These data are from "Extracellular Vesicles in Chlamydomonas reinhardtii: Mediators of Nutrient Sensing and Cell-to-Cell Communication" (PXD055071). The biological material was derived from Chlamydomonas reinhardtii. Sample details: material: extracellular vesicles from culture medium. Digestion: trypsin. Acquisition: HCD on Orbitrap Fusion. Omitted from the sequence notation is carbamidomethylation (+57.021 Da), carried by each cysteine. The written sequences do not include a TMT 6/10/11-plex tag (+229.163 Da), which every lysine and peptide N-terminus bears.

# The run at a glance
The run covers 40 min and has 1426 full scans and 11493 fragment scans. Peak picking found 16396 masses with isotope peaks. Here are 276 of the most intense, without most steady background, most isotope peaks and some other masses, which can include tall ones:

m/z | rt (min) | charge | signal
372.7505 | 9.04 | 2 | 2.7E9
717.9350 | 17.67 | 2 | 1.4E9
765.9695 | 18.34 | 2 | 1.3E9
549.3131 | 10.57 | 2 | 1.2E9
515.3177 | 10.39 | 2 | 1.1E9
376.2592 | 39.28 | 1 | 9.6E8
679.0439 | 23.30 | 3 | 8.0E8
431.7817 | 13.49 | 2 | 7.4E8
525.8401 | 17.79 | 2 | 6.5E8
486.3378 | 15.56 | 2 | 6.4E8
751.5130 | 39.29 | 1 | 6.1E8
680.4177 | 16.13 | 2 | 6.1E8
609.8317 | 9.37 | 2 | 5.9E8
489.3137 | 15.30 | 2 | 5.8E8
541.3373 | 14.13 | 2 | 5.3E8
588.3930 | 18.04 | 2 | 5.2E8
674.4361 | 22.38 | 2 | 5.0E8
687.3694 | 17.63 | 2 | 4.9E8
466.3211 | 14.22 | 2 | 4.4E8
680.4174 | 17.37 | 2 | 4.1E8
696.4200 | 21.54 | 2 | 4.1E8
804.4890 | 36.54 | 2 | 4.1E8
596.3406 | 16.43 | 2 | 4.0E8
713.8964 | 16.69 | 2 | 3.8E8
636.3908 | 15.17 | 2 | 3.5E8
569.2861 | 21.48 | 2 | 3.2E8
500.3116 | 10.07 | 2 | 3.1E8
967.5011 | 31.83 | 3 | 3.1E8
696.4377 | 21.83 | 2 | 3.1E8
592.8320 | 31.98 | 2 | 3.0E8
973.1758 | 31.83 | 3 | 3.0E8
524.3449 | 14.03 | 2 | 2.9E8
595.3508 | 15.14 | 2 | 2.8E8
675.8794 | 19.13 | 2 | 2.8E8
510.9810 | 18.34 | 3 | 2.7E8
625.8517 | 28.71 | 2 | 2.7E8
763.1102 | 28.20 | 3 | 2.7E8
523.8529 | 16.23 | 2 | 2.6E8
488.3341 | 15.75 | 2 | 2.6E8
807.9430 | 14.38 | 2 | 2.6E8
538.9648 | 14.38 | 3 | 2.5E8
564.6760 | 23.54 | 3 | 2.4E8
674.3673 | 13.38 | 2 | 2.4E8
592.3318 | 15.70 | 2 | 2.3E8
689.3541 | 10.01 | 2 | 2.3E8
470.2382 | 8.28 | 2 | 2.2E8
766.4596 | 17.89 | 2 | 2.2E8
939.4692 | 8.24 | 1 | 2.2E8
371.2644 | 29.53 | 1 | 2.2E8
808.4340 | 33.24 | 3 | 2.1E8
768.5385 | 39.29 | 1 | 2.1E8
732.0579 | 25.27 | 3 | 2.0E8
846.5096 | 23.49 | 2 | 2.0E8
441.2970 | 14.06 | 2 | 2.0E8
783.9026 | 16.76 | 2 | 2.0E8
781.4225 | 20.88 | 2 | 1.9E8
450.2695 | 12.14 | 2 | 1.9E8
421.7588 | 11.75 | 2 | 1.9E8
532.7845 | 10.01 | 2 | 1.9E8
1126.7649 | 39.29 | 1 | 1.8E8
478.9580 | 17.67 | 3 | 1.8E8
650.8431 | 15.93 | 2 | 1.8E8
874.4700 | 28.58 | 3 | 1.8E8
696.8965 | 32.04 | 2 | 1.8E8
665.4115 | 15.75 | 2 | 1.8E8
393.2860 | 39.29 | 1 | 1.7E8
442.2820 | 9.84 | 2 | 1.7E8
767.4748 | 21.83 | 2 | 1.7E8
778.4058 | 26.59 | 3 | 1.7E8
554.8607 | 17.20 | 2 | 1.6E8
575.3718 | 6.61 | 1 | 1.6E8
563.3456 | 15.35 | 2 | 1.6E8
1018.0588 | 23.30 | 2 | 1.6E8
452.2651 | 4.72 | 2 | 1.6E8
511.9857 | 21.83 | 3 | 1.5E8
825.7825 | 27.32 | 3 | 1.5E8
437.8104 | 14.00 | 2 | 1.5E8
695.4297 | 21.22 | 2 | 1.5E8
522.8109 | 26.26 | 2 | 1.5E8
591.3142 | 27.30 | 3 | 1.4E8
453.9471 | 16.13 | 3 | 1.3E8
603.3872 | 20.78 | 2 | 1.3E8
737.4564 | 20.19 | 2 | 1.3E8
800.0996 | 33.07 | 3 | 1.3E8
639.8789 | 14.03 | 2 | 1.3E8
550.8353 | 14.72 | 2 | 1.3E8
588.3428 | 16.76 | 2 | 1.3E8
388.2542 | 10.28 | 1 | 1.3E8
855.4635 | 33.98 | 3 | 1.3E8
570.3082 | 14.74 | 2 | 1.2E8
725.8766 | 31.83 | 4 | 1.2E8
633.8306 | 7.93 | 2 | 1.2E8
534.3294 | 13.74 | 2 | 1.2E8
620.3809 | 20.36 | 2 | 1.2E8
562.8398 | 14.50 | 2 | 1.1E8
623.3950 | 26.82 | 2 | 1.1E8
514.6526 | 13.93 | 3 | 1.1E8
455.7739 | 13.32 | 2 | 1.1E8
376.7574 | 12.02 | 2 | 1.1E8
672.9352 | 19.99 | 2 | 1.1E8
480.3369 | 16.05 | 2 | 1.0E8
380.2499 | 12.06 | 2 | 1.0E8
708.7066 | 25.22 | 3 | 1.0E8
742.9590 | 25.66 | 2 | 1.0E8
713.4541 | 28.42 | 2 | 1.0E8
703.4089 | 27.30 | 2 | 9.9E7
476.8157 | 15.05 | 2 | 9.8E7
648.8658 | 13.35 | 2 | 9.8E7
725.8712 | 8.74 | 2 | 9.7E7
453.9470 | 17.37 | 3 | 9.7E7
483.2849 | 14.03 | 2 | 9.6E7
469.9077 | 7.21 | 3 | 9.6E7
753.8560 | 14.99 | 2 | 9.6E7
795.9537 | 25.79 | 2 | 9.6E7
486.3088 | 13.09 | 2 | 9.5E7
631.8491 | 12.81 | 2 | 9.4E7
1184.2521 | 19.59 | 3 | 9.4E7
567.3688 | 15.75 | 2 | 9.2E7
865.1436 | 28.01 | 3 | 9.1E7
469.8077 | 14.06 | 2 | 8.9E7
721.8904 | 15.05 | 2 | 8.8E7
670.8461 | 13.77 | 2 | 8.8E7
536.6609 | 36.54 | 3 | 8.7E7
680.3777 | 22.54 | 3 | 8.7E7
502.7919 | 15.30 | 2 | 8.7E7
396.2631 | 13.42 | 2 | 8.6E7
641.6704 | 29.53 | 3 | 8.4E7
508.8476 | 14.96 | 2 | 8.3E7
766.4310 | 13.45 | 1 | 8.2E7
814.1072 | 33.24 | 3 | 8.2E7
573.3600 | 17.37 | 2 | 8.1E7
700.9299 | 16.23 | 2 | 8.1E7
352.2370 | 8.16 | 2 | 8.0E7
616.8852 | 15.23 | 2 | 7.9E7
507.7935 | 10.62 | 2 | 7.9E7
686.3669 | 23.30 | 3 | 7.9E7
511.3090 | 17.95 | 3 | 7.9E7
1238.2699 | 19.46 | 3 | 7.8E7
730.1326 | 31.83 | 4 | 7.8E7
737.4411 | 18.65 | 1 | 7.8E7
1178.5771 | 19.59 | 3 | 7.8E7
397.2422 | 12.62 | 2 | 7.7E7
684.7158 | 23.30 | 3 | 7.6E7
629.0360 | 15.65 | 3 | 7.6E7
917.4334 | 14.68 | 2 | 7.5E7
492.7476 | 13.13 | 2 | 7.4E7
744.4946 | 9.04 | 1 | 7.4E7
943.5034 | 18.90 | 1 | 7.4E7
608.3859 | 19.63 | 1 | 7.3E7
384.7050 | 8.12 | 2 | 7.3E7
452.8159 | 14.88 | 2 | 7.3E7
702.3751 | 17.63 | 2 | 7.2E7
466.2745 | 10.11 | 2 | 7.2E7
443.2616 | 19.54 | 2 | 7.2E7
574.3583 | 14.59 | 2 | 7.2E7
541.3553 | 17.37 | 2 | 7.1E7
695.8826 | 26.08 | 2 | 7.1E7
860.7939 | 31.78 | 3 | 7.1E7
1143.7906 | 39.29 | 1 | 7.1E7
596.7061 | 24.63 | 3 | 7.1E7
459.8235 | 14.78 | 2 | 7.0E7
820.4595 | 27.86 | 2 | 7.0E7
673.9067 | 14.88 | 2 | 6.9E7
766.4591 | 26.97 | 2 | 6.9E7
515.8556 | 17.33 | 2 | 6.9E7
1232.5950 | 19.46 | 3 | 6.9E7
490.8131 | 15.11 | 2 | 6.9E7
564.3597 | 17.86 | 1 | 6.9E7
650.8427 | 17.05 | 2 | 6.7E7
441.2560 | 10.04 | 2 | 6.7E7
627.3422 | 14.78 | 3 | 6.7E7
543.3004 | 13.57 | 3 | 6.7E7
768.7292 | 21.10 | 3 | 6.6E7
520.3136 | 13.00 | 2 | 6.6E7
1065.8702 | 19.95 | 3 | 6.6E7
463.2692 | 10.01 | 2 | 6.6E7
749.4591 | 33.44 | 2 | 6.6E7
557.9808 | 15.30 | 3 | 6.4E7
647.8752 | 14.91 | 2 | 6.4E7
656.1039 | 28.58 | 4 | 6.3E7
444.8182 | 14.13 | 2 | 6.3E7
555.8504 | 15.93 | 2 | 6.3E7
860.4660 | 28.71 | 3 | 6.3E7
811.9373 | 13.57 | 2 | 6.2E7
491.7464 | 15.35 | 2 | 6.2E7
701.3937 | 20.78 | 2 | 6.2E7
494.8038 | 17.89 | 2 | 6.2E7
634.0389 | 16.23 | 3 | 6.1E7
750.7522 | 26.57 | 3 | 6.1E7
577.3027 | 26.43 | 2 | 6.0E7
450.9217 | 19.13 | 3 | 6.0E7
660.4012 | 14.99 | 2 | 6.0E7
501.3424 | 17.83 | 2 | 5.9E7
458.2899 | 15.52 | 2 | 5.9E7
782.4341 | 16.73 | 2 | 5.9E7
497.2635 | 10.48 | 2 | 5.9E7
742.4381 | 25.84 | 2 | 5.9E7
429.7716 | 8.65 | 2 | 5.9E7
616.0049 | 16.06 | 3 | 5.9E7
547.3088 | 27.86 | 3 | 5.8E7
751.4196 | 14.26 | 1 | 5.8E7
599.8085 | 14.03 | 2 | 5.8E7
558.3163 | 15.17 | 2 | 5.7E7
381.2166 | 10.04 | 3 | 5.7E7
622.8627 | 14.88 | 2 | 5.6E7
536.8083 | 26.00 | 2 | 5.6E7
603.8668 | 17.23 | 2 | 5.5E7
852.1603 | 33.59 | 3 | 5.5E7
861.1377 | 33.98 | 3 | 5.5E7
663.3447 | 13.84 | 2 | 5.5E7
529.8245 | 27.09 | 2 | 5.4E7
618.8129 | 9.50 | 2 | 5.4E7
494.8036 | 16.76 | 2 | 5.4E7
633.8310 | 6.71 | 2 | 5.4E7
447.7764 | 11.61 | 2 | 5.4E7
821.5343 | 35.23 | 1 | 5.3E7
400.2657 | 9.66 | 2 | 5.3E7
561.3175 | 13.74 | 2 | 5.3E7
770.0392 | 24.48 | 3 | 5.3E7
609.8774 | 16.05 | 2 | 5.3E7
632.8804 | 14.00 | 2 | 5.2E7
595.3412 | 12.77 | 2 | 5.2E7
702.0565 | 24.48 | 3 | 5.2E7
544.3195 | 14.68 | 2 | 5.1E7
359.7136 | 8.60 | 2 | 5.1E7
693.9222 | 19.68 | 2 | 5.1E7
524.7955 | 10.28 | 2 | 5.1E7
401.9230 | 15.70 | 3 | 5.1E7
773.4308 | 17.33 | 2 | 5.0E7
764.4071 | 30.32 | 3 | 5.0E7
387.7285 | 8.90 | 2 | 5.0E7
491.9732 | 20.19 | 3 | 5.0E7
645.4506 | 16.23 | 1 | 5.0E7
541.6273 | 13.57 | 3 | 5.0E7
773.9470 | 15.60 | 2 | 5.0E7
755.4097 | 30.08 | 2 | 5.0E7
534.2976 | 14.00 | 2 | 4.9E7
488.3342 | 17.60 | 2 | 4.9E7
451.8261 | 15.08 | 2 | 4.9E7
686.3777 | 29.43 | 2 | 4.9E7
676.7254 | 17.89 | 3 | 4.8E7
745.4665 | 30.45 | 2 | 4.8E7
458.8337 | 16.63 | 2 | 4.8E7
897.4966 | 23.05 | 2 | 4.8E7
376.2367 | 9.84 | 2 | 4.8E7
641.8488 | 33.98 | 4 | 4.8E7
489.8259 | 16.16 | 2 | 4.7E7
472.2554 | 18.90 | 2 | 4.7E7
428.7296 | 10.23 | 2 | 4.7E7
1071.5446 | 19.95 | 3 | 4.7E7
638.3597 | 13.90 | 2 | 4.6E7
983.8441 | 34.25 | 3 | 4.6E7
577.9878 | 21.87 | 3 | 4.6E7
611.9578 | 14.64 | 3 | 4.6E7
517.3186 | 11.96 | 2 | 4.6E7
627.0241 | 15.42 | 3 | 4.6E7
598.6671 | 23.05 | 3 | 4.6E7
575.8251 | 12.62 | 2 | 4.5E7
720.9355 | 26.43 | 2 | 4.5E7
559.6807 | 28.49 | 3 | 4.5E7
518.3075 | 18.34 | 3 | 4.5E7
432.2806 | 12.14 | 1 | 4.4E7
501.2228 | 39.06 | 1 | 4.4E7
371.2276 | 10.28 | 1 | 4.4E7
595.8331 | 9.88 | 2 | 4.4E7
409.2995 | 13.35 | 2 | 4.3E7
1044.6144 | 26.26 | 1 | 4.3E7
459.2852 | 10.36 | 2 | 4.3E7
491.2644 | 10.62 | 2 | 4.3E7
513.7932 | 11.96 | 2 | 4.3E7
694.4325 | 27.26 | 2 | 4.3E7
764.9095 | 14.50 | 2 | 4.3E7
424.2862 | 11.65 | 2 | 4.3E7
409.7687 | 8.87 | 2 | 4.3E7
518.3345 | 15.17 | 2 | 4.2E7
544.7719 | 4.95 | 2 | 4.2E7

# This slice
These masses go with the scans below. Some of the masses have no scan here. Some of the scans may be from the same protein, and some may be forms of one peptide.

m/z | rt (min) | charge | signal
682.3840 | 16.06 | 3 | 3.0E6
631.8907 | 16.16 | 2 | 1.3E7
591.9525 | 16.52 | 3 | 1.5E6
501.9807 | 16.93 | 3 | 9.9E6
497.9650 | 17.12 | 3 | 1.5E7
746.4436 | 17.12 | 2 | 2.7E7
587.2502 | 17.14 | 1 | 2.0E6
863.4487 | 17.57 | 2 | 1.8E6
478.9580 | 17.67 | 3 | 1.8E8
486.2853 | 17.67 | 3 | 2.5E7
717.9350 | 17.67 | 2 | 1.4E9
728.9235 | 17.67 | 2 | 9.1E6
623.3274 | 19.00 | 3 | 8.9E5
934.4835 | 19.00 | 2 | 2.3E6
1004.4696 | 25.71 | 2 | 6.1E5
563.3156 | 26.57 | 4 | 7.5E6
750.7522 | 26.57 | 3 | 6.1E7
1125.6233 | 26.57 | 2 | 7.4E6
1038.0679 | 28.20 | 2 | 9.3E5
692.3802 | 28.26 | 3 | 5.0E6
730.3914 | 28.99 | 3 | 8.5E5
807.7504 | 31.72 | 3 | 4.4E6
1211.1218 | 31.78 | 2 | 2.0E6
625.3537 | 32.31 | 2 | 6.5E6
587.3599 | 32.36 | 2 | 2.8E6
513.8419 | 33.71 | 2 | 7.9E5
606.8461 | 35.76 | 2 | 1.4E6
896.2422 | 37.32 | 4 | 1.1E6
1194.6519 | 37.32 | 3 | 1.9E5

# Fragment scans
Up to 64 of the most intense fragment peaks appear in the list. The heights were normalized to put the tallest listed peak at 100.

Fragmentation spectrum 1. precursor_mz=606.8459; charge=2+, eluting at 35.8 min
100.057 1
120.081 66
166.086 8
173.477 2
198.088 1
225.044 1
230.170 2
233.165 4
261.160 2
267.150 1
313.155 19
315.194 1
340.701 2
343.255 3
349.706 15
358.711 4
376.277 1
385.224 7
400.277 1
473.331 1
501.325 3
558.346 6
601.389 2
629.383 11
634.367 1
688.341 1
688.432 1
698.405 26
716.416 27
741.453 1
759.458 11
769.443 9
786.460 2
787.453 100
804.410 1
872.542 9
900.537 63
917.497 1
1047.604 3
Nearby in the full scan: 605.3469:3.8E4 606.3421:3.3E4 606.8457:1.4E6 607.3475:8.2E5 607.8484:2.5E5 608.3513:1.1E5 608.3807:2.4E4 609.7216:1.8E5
Interpretation: LGTGASALFF
Match probability: 0.99
Assignments:
m/z 166.086: y1
m/z 313.155: y2
m/z 343.255: b1
m/z 400.277: b2
m/z 501.325: b3
m/z 558.346: b4
m/z 629.383: b5
m/z 716.416: b6
m/z 787.453: b7
m/z 900.537: b8
m/z 1047.604: b9
m/z 698.405: b6-H2O
m/z 769.443: b7-H2O
m/z 473.331: a3
m/z 601.389: a5
m/z 759.458: a7
m/z 872.542: a8
m/z 233.165: int LF-CO
m/z 261.160: int LF
m/z 120.081: imm. F
m/z 230.170: whole tag

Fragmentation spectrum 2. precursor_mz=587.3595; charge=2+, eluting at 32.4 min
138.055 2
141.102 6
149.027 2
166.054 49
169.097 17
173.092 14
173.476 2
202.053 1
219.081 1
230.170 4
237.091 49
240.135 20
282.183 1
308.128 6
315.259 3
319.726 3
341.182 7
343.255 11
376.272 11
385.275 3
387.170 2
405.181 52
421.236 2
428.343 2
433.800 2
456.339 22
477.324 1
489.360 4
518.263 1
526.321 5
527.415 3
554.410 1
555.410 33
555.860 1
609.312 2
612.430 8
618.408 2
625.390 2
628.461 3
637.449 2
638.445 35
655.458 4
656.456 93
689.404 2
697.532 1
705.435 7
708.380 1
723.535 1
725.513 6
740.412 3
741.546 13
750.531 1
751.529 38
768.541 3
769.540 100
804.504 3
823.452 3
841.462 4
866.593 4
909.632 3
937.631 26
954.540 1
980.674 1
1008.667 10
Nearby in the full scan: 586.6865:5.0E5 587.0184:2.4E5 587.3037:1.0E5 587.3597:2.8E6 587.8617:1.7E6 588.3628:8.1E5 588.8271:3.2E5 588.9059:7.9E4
Interpretation: LLVTLPAAM(ox)
Match probability: 0.99
Assignments:
m/z 166.054: y1
m/z 237.091: y2
m/z 308.128: y3
m/z 405.181: y4
m/z 518.263: y5
m/z 343.255: b1
m/z 456.339: b2
m/z 555.410: b3
m/z 656.456: b4
m/z 769.540: b5
m/z 866.593: b6
m/z 937.631: b7
m/z 1008.667: b8
m/z 173.092: y2-CH4SO
m/z 219.081: y2-H2O
m/z 341.182: y4-CH4SO
m/z 387.170: y4-H2O
m/z 638.445: b4-H2O
m/z 751.529: b5-H2O
m/z 315.259: a1
m/z 428.343: a2
m/z 527.415: a3
m/z 628.461: a4
m/z 741.546: a5
m/z 909.632: a7
m/z 980.674: a8
m/z 141.102: int PA-CO
m/z 169.097: int PA
m/z 240.135: int PAA
m/z 282.183: int LPA
m/z 230.170: whole tag

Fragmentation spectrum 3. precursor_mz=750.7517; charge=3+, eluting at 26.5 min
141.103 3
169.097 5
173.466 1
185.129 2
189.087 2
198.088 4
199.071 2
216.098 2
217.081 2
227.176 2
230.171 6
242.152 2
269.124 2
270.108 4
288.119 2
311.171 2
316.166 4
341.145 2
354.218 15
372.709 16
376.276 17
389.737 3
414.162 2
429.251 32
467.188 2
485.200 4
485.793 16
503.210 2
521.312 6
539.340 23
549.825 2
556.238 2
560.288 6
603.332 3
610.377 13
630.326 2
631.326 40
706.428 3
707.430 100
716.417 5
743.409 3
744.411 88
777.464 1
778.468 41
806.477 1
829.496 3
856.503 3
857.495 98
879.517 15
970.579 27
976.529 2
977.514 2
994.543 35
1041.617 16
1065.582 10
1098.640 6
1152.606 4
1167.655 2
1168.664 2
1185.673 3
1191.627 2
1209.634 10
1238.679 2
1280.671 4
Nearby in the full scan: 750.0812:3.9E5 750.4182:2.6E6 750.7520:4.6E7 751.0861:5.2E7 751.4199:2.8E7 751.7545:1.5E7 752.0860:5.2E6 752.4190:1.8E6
Interpretation: DTNALLLAGSAN(deam)TAPAYK
Match probability: 0.99
Assignments:
m/z 376.276: y1
m/z 539.340: y2
m/z 610.377: y3
m/z 707.430: y4
m/z 354.218: y4++
m/z 778.468: y5
m/z 389.737: y5++
m/z 879.517: y6
m/z 994.543: y7
m/z 1065.582: y8
m/z 1152.606: y9
m/z 1209.634: y10
m/z 1280.671: y11
m/z 560.288: b3
m/z 631.326: b4
m/z 744.411: b5
m/z 857.495: b6
m/z 970.579: b7
m/z 1041.617: b8
m/z 1098.640: b9
m/z 1185.673: b10
m/z 976.529: y7-H2O
m/z 977.514: y7-NH3
m/z 1191.627: y10-H2O
m/z 1167.655: b10-H2O
m/z 603.332: a4
m/z 716.417: a5
m/z 829.496: a6
m/z 141.103: int AP-CO
m/z 169.097: int AP
m/z 185.129: int AL
m/z 189.087: int N(deam)T-CO
m/z 198.088: int TN-H2O
m/z 199.071: int N(deam)T-H2O
m/z 216.098: int TN
m/z 217.081: int N(deam)T
m/z 227.176: int LL
m/z 242.152: int LAG
m/z 270.108: int AN(deam)T-H2O
m/z 288.119: int AN(deam)T
m/z 230.171: whole tag
m/z 1168.664: b10-H2O 13C

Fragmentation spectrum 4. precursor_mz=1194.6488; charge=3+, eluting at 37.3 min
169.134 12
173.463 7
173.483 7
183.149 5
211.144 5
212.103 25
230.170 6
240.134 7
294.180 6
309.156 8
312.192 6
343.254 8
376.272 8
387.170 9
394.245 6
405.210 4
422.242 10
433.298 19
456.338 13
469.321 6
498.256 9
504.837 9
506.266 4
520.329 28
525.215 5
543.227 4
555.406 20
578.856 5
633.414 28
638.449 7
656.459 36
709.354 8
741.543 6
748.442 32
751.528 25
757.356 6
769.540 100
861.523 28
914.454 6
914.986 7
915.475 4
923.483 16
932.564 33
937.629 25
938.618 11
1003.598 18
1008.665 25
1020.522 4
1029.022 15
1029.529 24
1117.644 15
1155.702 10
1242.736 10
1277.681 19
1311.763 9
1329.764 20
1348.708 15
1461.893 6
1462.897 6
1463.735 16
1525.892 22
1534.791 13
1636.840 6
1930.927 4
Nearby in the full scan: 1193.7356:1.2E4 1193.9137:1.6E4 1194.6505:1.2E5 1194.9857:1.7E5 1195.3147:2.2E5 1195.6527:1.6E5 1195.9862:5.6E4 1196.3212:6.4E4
Relative to scan 2, this peptide measures about 2408.22 Da heavier. The peaks in common include that scan's b1, b2, b3, b4, b5, b7 and b8.
Interpretation: LLVTLPAAM(ox)SSPVPNPLTADACNAALDLSGK
Match probability: 0.99
Assignments:
m/z 376.272: y1
m/z 433.298: y2
m/z 520.329: y3
m/z 633.414: y4
m/z 748.442: y5
m/z 861.523: y6
m/z 932.564: y7
m/z 1003.598: y8
m/z 1117.644: y9
m/z 1277.681: y10
m/z 1348.708: y11
m/z 1463.735: y12
m/z 923.483: y16++
m/z 1029.022: y18++
m/z 343.254: b1
m/z 456.338: b2
m/z 555.406: b3
m/z 656.459: b4
m/z 769.540: b5
m/z 937.629: b7
m/z 1008.665: b8
m/z 1155.702: b9
m/z 1242.736: b10
m/z 1329.764: b11
m/z 1525.892: b13
m/z 1020.522: y18-NH3++
m/z 638.449: b4-H2O
m/z 751.528: b5-H2O
m/z 1311.763: b11-H2O
m/z 1461.893: b13-CH4SO
m/z 741.543: a5
m/z 183.149: int LP-CO
m/z 211.144: int LP
m/z 212.103: int PN
m/z 240.134: int PAA
m/z 294.180: int PVP
m/z 309.156: int PNP
m/z 312.192: int TLP
m/z 387.170: int PAAM(ox)
m/z 422.242: int PNPL
m/z 498.256: int PLTAD
m/z 230.170: whole tag
m/z 1029.529: y18++ 13C
m/z 1462.897: b13-CH4SO 13C

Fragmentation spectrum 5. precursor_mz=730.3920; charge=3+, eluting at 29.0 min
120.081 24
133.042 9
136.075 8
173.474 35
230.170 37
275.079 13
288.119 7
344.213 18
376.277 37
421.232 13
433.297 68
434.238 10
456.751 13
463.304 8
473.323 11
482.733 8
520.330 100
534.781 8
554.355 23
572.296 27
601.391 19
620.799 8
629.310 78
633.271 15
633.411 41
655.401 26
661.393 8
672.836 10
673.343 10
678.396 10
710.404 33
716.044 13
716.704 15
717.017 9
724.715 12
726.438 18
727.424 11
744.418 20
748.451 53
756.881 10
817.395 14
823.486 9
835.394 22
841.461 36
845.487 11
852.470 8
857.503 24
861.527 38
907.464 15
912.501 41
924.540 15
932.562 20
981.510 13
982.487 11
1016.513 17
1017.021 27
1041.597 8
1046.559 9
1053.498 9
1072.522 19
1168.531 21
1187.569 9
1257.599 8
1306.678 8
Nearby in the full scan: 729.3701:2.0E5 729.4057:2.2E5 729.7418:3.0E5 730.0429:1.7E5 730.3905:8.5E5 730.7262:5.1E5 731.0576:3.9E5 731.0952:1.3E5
Compared with scan 4, this peptide measures about 1392.77 Da lighter. The peaks in common include that scan's y1, y2, y3, y4, y5, y6 and y7.
Interpretation: NPLTADACNAALDLSGK
Match probability: 0.99
Assignments:
m/z 376.277: y1
m/z 433.297: y2
m/z 520.330: y3
m/z 633.411: y4
m/z 748.451: y5
m/z 861.527: y6
m/z 932.562: y7
m/z 344.213: b1
m/z 554.355: b3
m/z 655.401: b4
m/z 726.438: b5
m/z 841.461: b6
m/z 912.501: b7
m/z 1072.522: b8
m/z 1257.599: b10
m/z 724.715: parent-NH3+++
m/z 288.119: int TAD
m/z 133.042: imm. C(cam)
m/z 230.170: whole tag

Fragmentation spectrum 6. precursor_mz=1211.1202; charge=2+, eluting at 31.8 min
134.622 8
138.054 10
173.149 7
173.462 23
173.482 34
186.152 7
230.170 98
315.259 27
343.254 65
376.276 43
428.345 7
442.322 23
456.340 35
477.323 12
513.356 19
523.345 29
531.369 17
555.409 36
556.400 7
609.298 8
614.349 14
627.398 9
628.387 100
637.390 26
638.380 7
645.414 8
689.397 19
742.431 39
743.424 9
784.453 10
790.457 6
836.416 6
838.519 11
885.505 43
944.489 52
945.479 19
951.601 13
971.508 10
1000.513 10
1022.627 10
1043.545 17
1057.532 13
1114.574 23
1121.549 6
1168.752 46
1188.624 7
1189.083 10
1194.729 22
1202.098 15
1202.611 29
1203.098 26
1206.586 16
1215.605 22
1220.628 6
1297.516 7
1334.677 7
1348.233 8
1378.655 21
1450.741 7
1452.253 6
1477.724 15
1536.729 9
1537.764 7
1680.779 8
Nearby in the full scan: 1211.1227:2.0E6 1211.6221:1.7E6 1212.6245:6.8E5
Interpretation: LLGN(deam)NSDVYTGGDTFNFK
Match probability: 0.80
Not ruled out: LLGNN(deam)SDVYTGGDTFNFK (0.15)
The fragments leave the site open.
Assignments for the first candidate:
m/z 376.276: y1
m/z 523.345: y2
m/z 637.390: y3
m/z 784.453: y4
m/z 885.505: y5
m/z 1000.513: y6
m/z 1057.532: y7
m/z 1114.574: y8
m/z 1215.605: y9
m/z 1477.724: y11
m/z 343.254: b1
m/z 456.340: b2
m/z 513.356: b3
m/z 628.387: b4
m/z 742.431: b5
m/z 944.489: b7
m/z 1043.545: b8
m/z 1536.729: b13
m/z 1188.624: b9-H2O
m/z 315.259: a1
m/z 428.345: a2
m/z 1202.098: parent-H2O++
m/z 1202.611: parent-NH3++
m/z 230.170: whole tag

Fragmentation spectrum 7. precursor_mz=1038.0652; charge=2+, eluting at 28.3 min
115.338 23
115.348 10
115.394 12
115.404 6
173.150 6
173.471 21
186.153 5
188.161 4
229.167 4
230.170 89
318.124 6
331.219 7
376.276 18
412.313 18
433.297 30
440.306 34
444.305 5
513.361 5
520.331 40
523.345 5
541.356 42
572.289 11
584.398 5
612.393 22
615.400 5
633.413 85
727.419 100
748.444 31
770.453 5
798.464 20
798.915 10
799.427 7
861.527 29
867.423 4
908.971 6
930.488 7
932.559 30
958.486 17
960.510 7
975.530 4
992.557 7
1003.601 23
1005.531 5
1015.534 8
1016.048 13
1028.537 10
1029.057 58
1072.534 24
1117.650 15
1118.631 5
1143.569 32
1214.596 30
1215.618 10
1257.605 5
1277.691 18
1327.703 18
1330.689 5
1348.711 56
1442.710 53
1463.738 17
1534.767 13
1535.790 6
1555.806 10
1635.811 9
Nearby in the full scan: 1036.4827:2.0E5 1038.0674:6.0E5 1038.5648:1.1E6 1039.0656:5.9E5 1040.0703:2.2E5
Relative to scan 5, the neutral mass is about 114.04 Da lighter. Shared peaks include scan 5's y1, y2, y3, y4, y5, y6 and y7. Moved by the same mass: scan 5's b3 to 440.306 (b2 here), b4 to 541.356 (b3 here), b5 to 612.393 (b4 here), b6 to 727.419 (b5 here), b7 to 798.464 (b6 here).
Interpretation: PLTADACNAALDLSGK
Match probability: 0.99
Assignments:
m/z 376.276: y1
m/z 433.297: y2
m/z 520.331: y3
m/z 633.413: y4
m/z 748.444: y5
m/z 861.527: y6
m/z 932.559: y7
m/z 1003.601: y8
m/z 1117.650: y9
m/z 1277.691: y10
m/z 1348.711: y11
m/z 1463.738: y12
m/z 1534.767: y13
m/z 1635.811: y14
m/z 440.306: b2
m/z 541.356: b3
m/z 612.393: b4
m/z 727.419: b5
m/z 798.464: b6
m/z 958.486: b7
m/z 1072.534: b8
m/z 1143.569: b9
m/z 1214.596: b10
m/z 1327.703: b11
m/z 1442.710: b12
m/z 1555.806: b13
m/z 615.400: y4-H2O
m/z 1330.689: y11-H2O
m/z 523.345: b3-H2O
m/z 412.313: a2
m/z 513.361: a3
m/z 584.398: a4
m/z 930.488: a7
m/z 1029.057: parent-H2O++
m/z 230.170: whole tag

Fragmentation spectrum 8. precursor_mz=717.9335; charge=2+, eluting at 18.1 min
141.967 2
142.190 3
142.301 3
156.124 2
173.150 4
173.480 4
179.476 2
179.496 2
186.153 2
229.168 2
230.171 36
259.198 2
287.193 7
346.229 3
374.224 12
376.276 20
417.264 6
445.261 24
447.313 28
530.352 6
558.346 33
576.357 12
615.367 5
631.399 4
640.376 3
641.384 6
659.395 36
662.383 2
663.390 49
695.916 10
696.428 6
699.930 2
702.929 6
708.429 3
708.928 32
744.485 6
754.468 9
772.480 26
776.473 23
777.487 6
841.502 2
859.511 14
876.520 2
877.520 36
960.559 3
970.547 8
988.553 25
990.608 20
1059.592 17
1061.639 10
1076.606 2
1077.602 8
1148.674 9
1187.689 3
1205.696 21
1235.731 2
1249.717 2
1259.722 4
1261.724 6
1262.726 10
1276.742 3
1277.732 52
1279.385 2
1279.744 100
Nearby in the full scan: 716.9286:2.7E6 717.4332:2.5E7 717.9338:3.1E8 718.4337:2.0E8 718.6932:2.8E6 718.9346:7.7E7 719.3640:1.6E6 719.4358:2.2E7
Interpretation: GSALTISEAK
Match probability: 0.99
Assignments:
m/z 376.276: y1
m/z 447.313: y2
m/z 576.357: y3
m/z 663.390: y4
m/z 776.473: y5
m/z 877.520: y6
m/z 990.608: y7
m/z 1061.639: y8
m/z 1148.674: y9
m/z 287.193: b1
m/z 374.224: b2
m/z 445.261: b3
m/z 558.346: b4
m/z 659.395: b5
m/z 772.480: b6
m/z 859.511: b7
m/z 988.553: b8
m/z 1059.592: b9
m/z 641.384: b5-H2O
m/z 754.468: b6-H2O
m/z 841.502: b7-H2O
m/z 970.547: b8-H2O
m/z 259.198: a1
m/z 346.229: a2
m/z 417.264: a3
m/z 530.352: a4
m/z 631.399: a5
m/z 744.485: a6
m/z 960.559: a8
m/z 708.928: parent-H2O++
m/z 230.171: whole tag

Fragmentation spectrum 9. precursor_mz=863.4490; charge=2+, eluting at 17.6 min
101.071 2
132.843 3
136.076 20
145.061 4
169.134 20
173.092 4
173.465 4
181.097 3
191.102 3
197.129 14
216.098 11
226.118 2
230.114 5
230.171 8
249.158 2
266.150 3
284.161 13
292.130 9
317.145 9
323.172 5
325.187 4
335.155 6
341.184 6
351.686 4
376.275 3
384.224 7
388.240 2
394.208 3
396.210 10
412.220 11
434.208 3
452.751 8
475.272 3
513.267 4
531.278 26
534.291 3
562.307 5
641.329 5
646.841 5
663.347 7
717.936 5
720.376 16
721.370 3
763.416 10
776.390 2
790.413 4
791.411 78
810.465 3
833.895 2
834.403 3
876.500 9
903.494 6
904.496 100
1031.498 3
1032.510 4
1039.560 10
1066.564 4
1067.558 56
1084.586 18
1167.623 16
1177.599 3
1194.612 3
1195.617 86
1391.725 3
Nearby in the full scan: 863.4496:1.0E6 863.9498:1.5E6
Interpretation: GTSSTGALYQPVSGAT
Match probability: 0.99
Assignments:
m/z 191.102: y2
m/z 335.155: y4
m/z 531.278: y6
m/z 388.240: b2
m/z 475.272: b3
m/z 562.307: b4
m/z 663.347: b5
m/z 720.376: b6
m/z 791.411: b7
m/z 904.496: b8
m/z 1067.558: b9
m/z 1195.617: b10
m/z 173.092: y2-H2O
m/z 230.114: y3-H2O
m/z 317.145: y4-H2O
m/z 513.267: y6-H2O
m/z 641.329: y7-H2O
m/z 1177.599: b10-H2O
m/z 763.416: a7
m/z 876.500: a8
m/z 1039.560: a9
m/z 1167.623: a10
m/z 145.061: int SG
m/z 169.134: int PV-CO
m/z 197.129: int PV
m/z 216.098: int SGA
m/z 226.118: int QP
m/z 266.150: int PVS-H2O
m/z 284.161: int PVS
m/z 292.130: int YQ
m/z 325.187: int QPV
m/z 341.184: int PVSG
m/z 412.220: int QPVS
m/z 101.071: imm. Q
m/z 136.076: imm. Y
m/z 230.171: whole tag

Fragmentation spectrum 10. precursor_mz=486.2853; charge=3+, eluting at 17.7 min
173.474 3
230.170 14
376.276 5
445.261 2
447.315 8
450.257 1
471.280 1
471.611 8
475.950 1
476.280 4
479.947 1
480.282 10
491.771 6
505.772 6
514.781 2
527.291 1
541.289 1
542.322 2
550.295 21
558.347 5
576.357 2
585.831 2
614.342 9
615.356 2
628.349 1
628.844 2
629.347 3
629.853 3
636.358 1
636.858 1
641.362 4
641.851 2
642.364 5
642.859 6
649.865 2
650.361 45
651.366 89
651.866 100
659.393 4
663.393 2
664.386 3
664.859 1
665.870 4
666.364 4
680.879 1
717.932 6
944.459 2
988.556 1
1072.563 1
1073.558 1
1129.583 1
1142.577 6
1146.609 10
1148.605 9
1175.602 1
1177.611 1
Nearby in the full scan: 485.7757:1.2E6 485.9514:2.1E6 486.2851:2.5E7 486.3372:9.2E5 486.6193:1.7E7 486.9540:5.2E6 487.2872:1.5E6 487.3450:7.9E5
Interpretation: unassigned

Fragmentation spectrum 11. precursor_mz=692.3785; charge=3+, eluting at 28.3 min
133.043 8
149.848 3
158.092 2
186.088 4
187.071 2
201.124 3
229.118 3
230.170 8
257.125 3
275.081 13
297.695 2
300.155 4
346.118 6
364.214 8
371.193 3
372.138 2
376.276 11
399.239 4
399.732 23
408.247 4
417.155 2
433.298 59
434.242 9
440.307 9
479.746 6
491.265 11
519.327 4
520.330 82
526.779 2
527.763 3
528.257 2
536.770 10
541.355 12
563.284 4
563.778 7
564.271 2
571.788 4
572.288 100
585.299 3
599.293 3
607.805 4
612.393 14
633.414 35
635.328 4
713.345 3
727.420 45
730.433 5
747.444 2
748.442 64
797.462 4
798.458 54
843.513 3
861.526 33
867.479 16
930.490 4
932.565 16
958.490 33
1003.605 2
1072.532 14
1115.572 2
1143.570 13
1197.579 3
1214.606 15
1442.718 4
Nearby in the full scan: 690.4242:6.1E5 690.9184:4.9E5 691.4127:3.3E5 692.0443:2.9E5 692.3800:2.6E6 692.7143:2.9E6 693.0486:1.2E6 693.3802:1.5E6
The same neutral mass as scan 7, in a different charge state and at about the same time. Recurring here: scan 7's y1, y2, y3, y4, y5, y6, y7 and y8.
Interpretation: PLTADACNAALDLSGK
Match probability: 0.99
Assignments:
m/z 376.276: y1
m/z 433.298: y2
m/z 520.330: y3
m/z 633.414: y4
m/z 748.442: y5
m/z 861.526: y6
m/z 932.565: y7
m/z 1003.605: y8
m/z 440.307: b2
m/z 541.355: b3
m/z 612.393: b4
m/z 727.420: b5
m/z 798.458: b6
m/z 958.490: b7
m/z 1072.532: b8
m/z 1143.570: b9
m/z 1214.606: b10
m/z 1442.718: b12
m/z 730.433: y5-H2O
m/z 843.513: y6-H2O
m/z 1197.579: b10-NH3
m/z 930.490: a7
m/z 1115.572: a9
m/z 158.092: int NA-CO
m/z 186.088: int NA
m/z 187.071: int AD
m/z 201.124: int LS
m/z 229.118: int LD
m/z 257.125: int NAA
m/z 275.081: int CN
m/z 300.155: int ALD
m/z 346.118: int ACN
m/z 371.193: int AALD
m/z 417.155: int ACNA
m/z 133.043: imm. C(cam)
m/z 230.170: whole tag

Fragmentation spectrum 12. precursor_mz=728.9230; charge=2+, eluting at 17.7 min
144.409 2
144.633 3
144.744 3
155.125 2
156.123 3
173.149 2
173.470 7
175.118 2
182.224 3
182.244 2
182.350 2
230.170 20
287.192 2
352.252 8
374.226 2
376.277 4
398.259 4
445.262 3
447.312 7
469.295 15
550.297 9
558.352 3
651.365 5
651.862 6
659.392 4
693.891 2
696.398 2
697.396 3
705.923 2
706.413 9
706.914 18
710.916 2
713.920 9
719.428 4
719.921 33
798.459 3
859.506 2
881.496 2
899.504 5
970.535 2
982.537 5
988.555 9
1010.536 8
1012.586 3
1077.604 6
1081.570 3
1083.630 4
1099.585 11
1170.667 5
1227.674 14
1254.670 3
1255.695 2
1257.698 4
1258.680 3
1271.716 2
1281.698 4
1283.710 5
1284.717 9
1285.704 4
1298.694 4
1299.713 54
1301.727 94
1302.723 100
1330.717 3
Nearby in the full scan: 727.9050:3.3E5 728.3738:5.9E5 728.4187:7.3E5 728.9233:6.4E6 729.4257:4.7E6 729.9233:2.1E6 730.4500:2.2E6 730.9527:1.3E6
Compared with scan 8, the neutral mass is about 21.98 Da heavier. Recurring here: scan 8's b1, b2, b3, b4, b5, b7, y1 and y2. Shifted by that mass: scan 8's b8 to 1010.536, b9 to 1081.570, y5 to 798.459, y6 to 899.504, y7 to 1012.586.
Interpretation: GSALTISEAK, carrying a sodium ion in place of a proton (+21.982 Da) at an undetermined site
Match probability: 0.75
Assignments:
m/z 376.277: y1
m/z 447.312: y2
m/z 798.459: y5
m/z 899.504: y6
m/z 1012.586: y7
m/z 1083.630: y8
m/z 1170.667: y9
m/z 287.192: b1
m/z 374.226: b2
m/z 445.262: b3
m/z 558.352: b4
m/z 659.392: b5
m/z 859.506: b7
m/z 1010.536: b8
m/z 1081.570: b9
m/z 881.496: y6-H2O
m/z 982.537: a8
m/z 719.921: parent-H2O++
m/z 230.170: whole tag

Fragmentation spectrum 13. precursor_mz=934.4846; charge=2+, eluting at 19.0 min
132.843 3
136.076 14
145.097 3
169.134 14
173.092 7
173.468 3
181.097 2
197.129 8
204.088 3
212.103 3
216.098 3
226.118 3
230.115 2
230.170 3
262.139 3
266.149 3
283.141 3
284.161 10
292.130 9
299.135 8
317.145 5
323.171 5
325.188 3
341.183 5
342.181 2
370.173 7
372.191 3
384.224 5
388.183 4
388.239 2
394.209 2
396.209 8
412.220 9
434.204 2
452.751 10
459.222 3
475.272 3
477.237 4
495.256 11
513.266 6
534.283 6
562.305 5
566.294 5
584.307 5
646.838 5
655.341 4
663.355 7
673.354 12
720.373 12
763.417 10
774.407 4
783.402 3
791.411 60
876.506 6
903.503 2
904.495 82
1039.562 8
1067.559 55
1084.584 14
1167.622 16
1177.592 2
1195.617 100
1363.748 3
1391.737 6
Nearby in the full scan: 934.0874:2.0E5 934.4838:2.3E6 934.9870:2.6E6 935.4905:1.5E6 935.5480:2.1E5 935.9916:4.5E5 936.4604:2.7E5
Compared with scan 9, the neutral mass is about 142.07 Da heavier. The peaks in common include scan 9's b3, b4, b5, b6, b7, b8, b9 and b10. Shifted by that mass: that scan's y6 to 673.354 (y8 here).
Interpretation: GTSSTGALYQPVSGATAA
Match probability: 0.99
Assignments:
m/z 262.139: y3
m/z 673.354: y8
m/z 388.239: b2
m/z 475.272: b3
m/z 562.305: b4
m/z 663.355: b5
m/z 720.373: b6
m/z 791.411: b7
m/z 904.495: b8
m/z 1067.559: b9
m/z 1195.617: b10
m/z 1391.737: b12
m/z 372.191: y5-H2O
m/z 459.222: y6-H2O
m/z 655.341: y8-H2O
m/z 783.402: y9-H2O
m/z 763.417: a7
m/z 876.506: a8
m/z 1039.562: a9
m/z 1167.622: a10
m/z 1363.748: a12
m/z 145.097: int AT-CO
m/z 169.134: int PV-CO
m/z 173.092: int AT
m/z 197.129: int PV
m/z 212.103: int TGA-H2O
m/z 216.098: int SGA
m/z 226.118: int QP
m/z 230.115: int TGA
m/z 266.149: int PVS-H2O
m/z 284.161: int PVS
m/z 292.130: int YQ
m/z 317.145: int STGA
m/z 325.188: int QPV
m/z 341.183: int PVSG
m/z 412.220: int QPVS
m/z 513.266: int PVSGAT
m/z 136.076: imm. Y
m/z 230.170: whole tag

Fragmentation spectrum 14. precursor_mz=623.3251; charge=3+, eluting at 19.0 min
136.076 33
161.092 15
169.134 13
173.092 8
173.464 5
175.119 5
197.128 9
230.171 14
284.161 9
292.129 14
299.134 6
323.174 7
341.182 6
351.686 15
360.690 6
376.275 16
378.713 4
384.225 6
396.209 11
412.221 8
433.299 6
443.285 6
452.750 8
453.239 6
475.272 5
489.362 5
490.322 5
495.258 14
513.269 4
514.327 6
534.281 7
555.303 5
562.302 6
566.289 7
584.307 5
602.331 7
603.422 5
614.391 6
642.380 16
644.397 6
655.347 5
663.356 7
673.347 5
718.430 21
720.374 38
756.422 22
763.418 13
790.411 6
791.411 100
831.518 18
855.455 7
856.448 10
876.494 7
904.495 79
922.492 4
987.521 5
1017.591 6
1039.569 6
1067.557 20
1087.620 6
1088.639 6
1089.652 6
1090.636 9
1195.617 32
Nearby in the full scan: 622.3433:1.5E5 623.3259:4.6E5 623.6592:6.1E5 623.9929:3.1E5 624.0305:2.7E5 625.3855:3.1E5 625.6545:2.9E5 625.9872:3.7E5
The same neutral mass as scan 13, at another charge and at about the same time. Shared peaks include scan 13's b4, b5, b6, b7, b8, b9, b10 and y8.
Interpretation: GTSSTGALYQPVSGATAA
Match probability: 0.99
Assignments:
m/z 161.092: y2
m/z 673.347: y8
m/z 475.272: b3
m/z 562.302: b4
m/z 663.356: b5
m/z 720.374: b6
m/z 791.411: b7
m/z 904.495: b8
m/z 1067.557: b9
m/z 1195.617: b10
m/z 655.347: y8-H2O
m/z 763.418: a7
m/z 1039.569: a9
m/z 169.134: int PV-CO
m/z 173.092: int AT
m/z 197.128: int PV
m/z 284.161: int PVS
m/z 292.129: int YQ
m/z 341.182: int PVSG
m/z 412.221: int QPVS
m/z 513.269: int PVSGAT
m/z 136.076: imm. Y
m/z 230.171: whole tag

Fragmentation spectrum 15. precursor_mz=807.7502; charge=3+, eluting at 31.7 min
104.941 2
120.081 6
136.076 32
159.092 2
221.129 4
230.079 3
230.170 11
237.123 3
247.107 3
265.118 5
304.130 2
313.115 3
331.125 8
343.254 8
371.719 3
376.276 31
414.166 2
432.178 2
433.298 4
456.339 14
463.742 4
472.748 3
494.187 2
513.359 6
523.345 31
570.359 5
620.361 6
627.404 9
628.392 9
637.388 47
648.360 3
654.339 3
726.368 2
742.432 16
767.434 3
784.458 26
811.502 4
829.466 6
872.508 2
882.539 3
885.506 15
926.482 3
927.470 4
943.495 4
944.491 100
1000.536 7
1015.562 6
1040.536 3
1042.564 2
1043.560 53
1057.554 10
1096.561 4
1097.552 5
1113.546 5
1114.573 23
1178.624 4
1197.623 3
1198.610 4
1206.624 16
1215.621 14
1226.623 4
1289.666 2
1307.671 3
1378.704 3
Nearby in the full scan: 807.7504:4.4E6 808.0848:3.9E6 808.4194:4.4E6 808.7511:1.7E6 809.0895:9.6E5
Interpretation: LLGNN(deam)SDVYTGGDTFNFK
Match probability: 0.75
Not ruled out: LLGN(deam)NSDVYTGGDTFNFK (0.25)
The fragments leave the site open.
Assignments for the first candidate:
m/z 376.276: y1
m/z 523.345: y2
m/z 637.388: y3
m/z 784.458: y4
m/z 885.506: y5
m/z 1000.536: y6
m/z 1057.554: y7
m/z 1114.573: y8
m/z 1215.621: y9
m/z 343.254: b1
m/z 456.339: b2
m/z 513.359: b3
m/z 627.404: b4
m/z 742.432: b5
m/z 829.466: b6
m/z 944.491: b7
m/z 1043.560: b8
m/z 1206.624: b9
m/z 1307.671: b10
m/z 620.361: y3-NH3
m/z 767.434: y4-NH3
m/z 1040.536: y7-NH3
m/z 1096.561: y8-H2O
m/z 1097.552: y8-NH3
m/z 1197.623: y9-H2O
m/z 926.482: b7-H2O
m/z 927.470: b7-NH3
m/z 1289.666: b10-H2O
m/z 1015.562: a8
m/z 1178.624: a9
m/z 230.079: int NN(deam)
m/z 237.123: int YT-CO
m/z 247.107: int YT-H2O
m/z 265.118: int YT
m/z 331.125: int TGGD
m/z 120.081: imm. F
m/z 136.076: imm. Y
m/z 230.170: whole tag

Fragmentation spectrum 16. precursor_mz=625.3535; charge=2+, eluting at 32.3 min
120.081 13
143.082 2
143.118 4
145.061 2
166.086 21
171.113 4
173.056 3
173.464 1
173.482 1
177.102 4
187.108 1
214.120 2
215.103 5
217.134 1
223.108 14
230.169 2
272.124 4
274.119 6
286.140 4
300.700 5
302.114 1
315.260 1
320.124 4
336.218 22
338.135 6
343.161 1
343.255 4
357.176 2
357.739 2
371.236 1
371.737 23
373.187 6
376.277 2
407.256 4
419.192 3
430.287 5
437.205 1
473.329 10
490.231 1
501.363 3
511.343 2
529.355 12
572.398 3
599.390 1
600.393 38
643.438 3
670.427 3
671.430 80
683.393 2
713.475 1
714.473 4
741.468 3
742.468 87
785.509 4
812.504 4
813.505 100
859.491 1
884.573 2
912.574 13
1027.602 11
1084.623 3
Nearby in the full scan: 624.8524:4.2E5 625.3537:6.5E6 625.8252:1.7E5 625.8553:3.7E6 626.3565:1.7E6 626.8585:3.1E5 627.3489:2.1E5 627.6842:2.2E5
Interpretation: LSVAAAAVDGF
Match probability: 0.99
Assignments:
m/z 166.086: y1
m/z 223.108: y2
m/z 338.135: y3
m/z 437.205: y4
m/z 343.255: b1
m/z 430.287: b2
m/z 529.355: b3
m/z 600.393: b4
m/z 671.430: b5
m/z 742.468: b6
m/z 813.505: b7
m/z 912.574: b8
m/z 1027.602: b9
m/z 1084.623: b10
m/z 320.124: y3-H2O
m/z 419.192: y4-H2O
m/z 490.231: y5-H2O
m/z 511.343: b3-H2O
m/z 315.260: a1
m/z 501.363: a3
m/z 572.398: a4
m/z 643.438: a5
m/z 714.473: a6
m/z 785.509: a7
m/z 884.573: a8
m/z 143.082: int AA
m/z 143.118: int VA-CO
m/z 145.061: int DG-CO
m/z 171.113: int VA
m/z 173.056: int DG
m/z 187.108: int SV
m/z 214.120: int AAA
m/z 215.103: int VD
m/z 272.124: int VDG
m/z 286.140: int AVD
m/z 343.161: int AVDG
m/z 357.176: int AAVD
m/z 120.081: imm. F
m/z 230.169: whole tag

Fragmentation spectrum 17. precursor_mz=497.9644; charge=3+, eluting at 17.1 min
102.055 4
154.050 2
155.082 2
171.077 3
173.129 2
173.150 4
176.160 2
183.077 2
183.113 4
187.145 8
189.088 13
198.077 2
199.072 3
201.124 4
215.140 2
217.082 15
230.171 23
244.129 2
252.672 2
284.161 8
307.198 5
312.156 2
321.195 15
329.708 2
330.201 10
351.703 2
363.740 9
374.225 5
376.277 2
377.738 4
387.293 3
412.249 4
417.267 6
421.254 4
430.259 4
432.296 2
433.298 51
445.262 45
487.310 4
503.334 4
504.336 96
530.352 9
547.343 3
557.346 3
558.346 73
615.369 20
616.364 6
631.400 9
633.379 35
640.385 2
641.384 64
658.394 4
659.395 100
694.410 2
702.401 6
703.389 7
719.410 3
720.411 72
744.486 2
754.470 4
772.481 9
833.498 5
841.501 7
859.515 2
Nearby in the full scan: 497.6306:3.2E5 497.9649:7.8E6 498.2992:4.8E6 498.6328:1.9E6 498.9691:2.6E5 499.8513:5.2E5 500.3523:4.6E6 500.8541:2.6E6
Interpretation: unknown

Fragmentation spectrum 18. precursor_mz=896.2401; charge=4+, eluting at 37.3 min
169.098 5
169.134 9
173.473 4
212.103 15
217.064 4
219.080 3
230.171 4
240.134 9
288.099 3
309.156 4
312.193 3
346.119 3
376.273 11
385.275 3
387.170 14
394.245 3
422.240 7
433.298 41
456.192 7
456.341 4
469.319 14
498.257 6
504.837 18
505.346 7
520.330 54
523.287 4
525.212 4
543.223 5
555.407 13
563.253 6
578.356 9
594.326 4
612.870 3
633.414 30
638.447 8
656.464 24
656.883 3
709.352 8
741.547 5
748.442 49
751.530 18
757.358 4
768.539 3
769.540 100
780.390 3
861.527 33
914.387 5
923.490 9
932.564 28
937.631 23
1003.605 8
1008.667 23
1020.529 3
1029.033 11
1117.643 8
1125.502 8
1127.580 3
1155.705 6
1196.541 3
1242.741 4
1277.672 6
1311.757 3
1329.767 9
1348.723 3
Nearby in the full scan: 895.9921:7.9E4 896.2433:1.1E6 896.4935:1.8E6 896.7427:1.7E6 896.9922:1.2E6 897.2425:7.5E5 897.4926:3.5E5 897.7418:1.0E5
Same neutral mass as scan 4, in a different charge state and at about the same time. Shared peaks include that scan's y6, y7, y8, y9, y10, y11, y16++ and y18++.
Interpretation: LLVTLPAAM(ox)SSPVPNPLTADACNAALDLSGK
Match probability: 0.99
Assignments:
m/z 376.273: y1
m/z 433.298: y2
m/z 520.330: y3
m/z 633.414: y4
m/z 748.442: y5
m/z 861.527: y6
m/z 932.564: y7
m/z 1003.605: y8
m/z 1117.643: y9
m/z 1277.672: y10
m/z 1348.723: y11
m/z 923.490: y16++
m/z 1029.033: y18++
m/z 456.341: b2
m/z 555.407: b3
m/z 769.540: b5
m/z 937.631: b7
m/z 1008.667: b8
m/z 1155.705: b9
m/z 1242.741: b10
m/z 1329.767: b11
m/z 1020.529: y18-NH3++
m/z 638.447: b4-H2O
m/z 751.530: b5-H2O
m/z 1311.757: b11-H2O
m/z 741.547: a5
m/z 169.098: int PA
m/z 212.103: int PN
m/z 219.080: int AM(ox)
m/z 240.134: int PAA
m/z 309.156: int PNP
m/z 312.193: int TLP
m/z 346.119: int ACN
m/z 387.170: int PAAM(ox)
m/z 422.240: int PNPL
m/z 498.257: int PLTAD
m/z 523.287: int PNPLT
m/z 594.326: int PNPLTA
m/z 230.171: whole tag

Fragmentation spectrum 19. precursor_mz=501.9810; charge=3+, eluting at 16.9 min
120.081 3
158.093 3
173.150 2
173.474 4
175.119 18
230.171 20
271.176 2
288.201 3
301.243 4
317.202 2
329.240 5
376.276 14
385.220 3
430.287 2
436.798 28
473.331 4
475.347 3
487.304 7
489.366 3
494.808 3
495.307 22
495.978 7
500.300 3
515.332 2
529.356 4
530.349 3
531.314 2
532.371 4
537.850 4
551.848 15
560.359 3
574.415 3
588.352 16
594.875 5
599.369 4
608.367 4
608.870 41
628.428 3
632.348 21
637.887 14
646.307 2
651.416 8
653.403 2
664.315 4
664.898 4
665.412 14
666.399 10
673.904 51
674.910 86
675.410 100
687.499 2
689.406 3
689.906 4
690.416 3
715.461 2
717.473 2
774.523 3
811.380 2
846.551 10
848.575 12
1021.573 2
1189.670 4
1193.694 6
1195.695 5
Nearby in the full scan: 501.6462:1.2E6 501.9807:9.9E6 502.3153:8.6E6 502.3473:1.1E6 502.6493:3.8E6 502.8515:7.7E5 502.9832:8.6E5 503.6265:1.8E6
Interpretation: VSTDKLNIR
Match probability: 0.98
Assignments:
m/z 175.119: y1
m/z 288.201: y2
m/z 515.332: y4
m/z 436.798: y5++
m/z 588.352: y8++
m/z 329.240: b1
m/z 632.348: b4
m/z 495.307: b5++
m/z 551.848: b6++
m/z 608.870: b7++
m/z 665.412: b8++
m/z 158.093: y1-NH3
m/z 271.176: y2-NH3
m/z 385.220: y3-NH3
m/z 301.243: a1
m/z 495.978: parent-H2O+++
m/z 230.171: whole tag

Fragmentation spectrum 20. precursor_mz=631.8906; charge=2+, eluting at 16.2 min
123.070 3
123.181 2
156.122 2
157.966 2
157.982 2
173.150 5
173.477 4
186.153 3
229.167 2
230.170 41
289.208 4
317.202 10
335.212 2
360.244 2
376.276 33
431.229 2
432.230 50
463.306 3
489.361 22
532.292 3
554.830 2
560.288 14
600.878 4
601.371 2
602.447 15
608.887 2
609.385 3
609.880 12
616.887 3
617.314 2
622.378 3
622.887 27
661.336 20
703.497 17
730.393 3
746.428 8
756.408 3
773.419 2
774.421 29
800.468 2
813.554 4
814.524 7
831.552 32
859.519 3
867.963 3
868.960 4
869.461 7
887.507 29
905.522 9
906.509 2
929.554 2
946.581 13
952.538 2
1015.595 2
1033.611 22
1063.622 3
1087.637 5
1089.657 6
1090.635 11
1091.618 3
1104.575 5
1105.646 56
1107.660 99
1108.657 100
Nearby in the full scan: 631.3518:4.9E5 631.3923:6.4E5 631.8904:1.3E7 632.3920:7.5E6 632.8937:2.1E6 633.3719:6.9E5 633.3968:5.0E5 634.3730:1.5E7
Interpretation: SDQTLLK
Match probability: 0.99
Assignments:
m/z 376.276: y1
m/z 489.361: y2
m/z 602.447: y3
m/z 703.497: y4
m/z 831.552: y5
m/z 946.581: y6
m/z 317.202: b1
m/z 432.230: b2
m/z 560.288: b3
m/z 661.336: b4
m/z 774.421: b5
m/z 887.507: b6
m/z 814.524: y5-NH3
m/z 929.554: y6-NH3
m/z 756.408: b5-H2O
m/z 289.208: a1
m/z 532.292: a3
m/z 746.428: a5
m/z 622.887: parent-H2O++
m/z 230.170: whole tag

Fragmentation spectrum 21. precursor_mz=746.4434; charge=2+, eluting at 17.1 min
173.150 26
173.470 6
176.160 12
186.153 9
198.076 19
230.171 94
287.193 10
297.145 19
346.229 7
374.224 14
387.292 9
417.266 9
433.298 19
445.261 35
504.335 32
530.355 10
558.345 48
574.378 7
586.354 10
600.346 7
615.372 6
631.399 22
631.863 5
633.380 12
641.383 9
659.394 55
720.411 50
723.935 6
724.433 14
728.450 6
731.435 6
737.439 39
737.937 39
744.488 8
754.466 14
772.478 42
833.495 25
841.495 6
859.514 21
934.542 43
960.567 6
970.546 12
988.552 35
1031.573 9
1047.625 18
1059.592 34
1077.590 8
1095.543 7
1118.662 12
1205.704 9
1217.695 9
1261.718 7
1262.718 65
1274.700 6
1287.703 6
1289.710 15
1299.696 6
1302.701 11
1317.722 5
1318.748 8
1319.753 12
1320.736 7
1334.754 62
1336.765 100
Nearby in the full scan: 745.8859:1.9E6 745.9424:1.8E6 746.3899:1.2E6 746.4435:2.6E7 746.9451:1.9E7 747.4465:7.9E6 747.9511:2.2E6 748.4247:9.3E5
Interpretation: unknown

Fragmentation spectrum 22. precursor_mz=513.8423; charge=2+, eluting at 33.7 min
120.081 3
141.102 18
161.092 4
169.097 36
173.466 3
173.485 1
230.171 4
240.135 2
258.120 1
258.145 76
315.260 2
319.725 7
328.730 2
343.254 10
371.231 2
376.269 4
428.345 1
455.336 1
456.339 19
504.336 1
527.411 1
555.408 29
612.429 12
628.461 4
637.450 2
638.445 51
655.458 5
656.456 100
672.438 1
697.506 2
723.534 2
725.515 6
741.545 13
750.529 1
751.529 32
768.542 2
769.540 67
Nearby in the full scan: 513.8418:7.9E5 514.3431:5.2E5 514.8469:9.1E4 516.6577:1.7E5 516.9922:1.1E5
Against scan 2, this peptide measures about 147.03 Da lighter. Recurring here: that scan's b1, b2, b3, b4 and b5. Moved by the same mass: scan 2's y3 to 161.092 (y2 here), y4 to 258.145 (y3 here), y5 to 371.231 (y4 here).
Interpretation: LLVTLPAA
Match probability: 0.99
Assignments:
m/z 161.092: y2
m/z 258.145: y3
m/z 371.231: y4
m/z 343.254: b1
m/z 456.339: b2
m/z 555.408: b3
m/z 656.456: b4
m/z 769.540: b5
m/z 240.135: y3-H2O
m/z 638.445: b4-H2O
m/z 751.529: b5-H2O
m/z 315.260: a1
m/z 428.345: a2
m/z 527.411: a3
m/z 628.461: a4
m/z 741.545: a5
m/z 141.102: int PA-CO
m/z 169.097: int PA
m/z 230.171: whole tag

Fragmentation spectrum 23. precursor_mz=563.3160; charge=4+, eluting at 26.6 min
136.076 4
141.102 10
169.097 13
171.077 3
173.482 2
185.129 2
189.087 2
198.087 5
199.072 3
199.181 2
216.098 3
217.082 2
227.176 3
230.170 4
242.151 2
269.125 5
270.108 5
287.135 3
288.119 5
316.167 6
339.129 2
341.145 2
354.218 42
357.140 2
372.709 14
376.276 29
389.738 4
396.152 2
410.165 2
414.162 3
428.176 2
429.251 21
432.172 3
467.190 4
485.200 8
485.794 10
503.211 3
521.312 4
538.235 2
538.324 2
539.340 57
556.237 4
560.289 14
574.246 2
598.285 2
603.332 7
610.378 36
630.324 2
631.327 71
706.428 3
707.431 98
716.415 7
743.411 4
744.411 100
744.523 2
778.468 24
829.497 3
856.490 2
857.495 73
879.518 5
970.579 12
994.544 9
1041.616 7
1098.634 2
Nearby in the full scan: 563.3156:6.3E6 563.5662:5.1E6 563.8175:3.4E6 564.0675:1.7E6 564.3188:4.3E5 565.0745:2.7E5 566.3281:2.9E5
Same neutral mass as scan 3, in a different charge state and at about the same time. Shared peaks include scan 3's y2, y3, y4, y4++, y5, y5++, y6 and y7.
Interpretation: DTNALLLAGSAN(deam)TAPAYK
Match probability: 0.98
Assignments:
m/z 376.276: y1
m/z 539.340: y2
m/z 610.378: y3
m/z 707.431: y4
m/z 354.218: y4++
m/z 778.468: y5
m/z 389.738: y5++
m/z 879.518: y6
m/z 994.544: y7
m/z 560.289: b3
m/z 631.327: b4
m/z 744.411: b5
m/z 857.495: b6
m/z 970.579: b7
m/z 1041.616: b8
m/z 1098.634: b9
m/z 603.332: a4
m/z 716.415: a5
m/z 829.497: a6
m/z 141.102: int AP-CO
m/z 169.097: int AP
m/z 185.129: int AL
m/z 189.087: int N(deam)T-CO
m/z 198.087: int TN-H2O
m/z 199.072: int N(deam)T-H2O
m/z 199.181: int LL-CO
m/z 216.098: int TN
m/z 217.082: int N(deam)T
m/z 227.176: int LL
m/z 242.151: int LAG
m/z 269.125: int TNA-H2O
m/z 270.108: int AN(deam)T-H2O
m/z 287.135: int TNA
m/z 288.119: int AN(deam)T
m/z 136.076: imm. Y
m/z 230.170: whole tag

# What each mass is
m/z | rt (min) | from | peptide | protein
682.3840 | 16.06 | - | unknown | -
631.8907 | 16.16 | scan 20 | SDQTLLK | Uncharacterized protein (A0A2K3DCH9)
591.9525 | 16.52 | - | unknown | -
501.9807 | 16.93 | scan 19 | VSTDKLNIR | Uncharacterized protein (A0A2K3DCH9)
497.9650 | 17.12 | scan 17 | unknown | -
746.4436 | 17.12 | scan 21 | unknown | -
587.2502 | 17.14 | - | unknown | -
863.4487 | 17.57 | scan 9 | GTSSTGALYQPVSGAT | Uncharacterized protein (A0A2K3DCH9)
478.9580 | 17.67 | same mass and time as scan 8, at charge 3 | GSALTISEAK | Uncharacterized protein (A0A2K3DCH9)
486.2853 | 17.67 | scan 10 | unknown | -
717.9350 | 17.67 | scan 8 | GSALTISEAK | Uncharacterized protein (A0A2K3DCH9)
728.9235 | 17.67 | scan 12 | GSALTISEAK + a sodium ion in place of a proton (+21.982 Da) (site open) (uncertain) | Uncharacterized protein (A0A2K3DCH9), if the peptide is right
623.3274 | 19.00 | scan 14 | GTSSTGALYQPVSGATAA | Uncharacterized protein (A0A2K3DCH9)
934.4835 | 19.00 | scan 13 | GTSSTGALYQPVSGATAA | Uncharacterized protein (A0A2K3DCH9)
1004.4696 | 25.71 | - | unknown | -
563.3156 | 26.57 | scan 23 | DTNALLLAGSAN(deam)TAPAYK | Uncharacterized protein (A0A2K3DCH9)
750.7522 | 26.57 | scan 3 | DTNALLLAGSAN(deam)TAPAYK | Uncharacterized protein (A0A2K3DCH9)
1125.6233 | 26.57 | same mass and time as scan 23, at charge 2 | DTNALLLAGSAN(deam)TAPAYK | Uncharacterized protein (A0A2K3DCH9)
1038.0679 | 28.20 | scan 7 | PLTADACNAALDLSGK | Uncharacterized protein (A0A2K3DCH9)
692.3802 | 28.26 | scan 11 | PLTADACNAALDLSGK | Uncharacterized protein (A0A2K3DCH9)
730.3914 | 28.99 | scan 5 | NPLTADACNAALDLSGK | Uncharacterized protein (A0A2K3DCH9)
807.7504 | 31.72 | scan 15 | LLGNN(deam)SDVYTGGDTFNFK (site uncertain) | Uncharacterized protein (A0A2K3DCH9)
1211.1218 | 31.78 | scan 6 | LLGN(deam)NSDVYTGGDTFNFK (site uncertain) | Uncharacterized protein (A0A2K3DCH9)
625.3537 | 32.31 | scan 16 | LSVAAAAVDGF | Uncharacterized protein (A0A2K3DCH9)
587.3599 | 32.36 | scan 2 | LLVTLPAAM(ox) | Uncharacterized protein (A0A2K3DCH9)
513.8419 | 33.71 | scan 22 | LLVTLPAA | Uncharacterized protein (A0A2K3DCH9)
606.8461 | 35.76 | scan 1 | LGTGASALFF | Uncharacterized protein (A0A2K3DCH9)
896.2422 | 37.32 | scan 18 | LLVTLPAAM(ox)SSPVPNPLTADACNAALDLSGK | Uncharacterized protein (A0A2K3DCH9)
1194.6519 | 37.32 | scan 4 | LLVTLPAAM(ox)SSPVPNPLTADACNAALDLSGK | Uncharacterized protein (A0A2K3DCH9)

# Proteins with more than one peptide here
- Scans 1, 2, 3, 4, 5, 6, 7, 8, 9, 11, 13, 14, 15, 16, 18, 19, 20, 22 and 23: 14 peptides of Uncharacterized protein (CHLRE_09g392867v5, A0A2K3DCH9). These scans cover residues 718-727, 743-753, 795-810, 905-922, 939-969, 1008-1017 and 1210-1245 of its 4389 residues. Scan 12 may belong here too.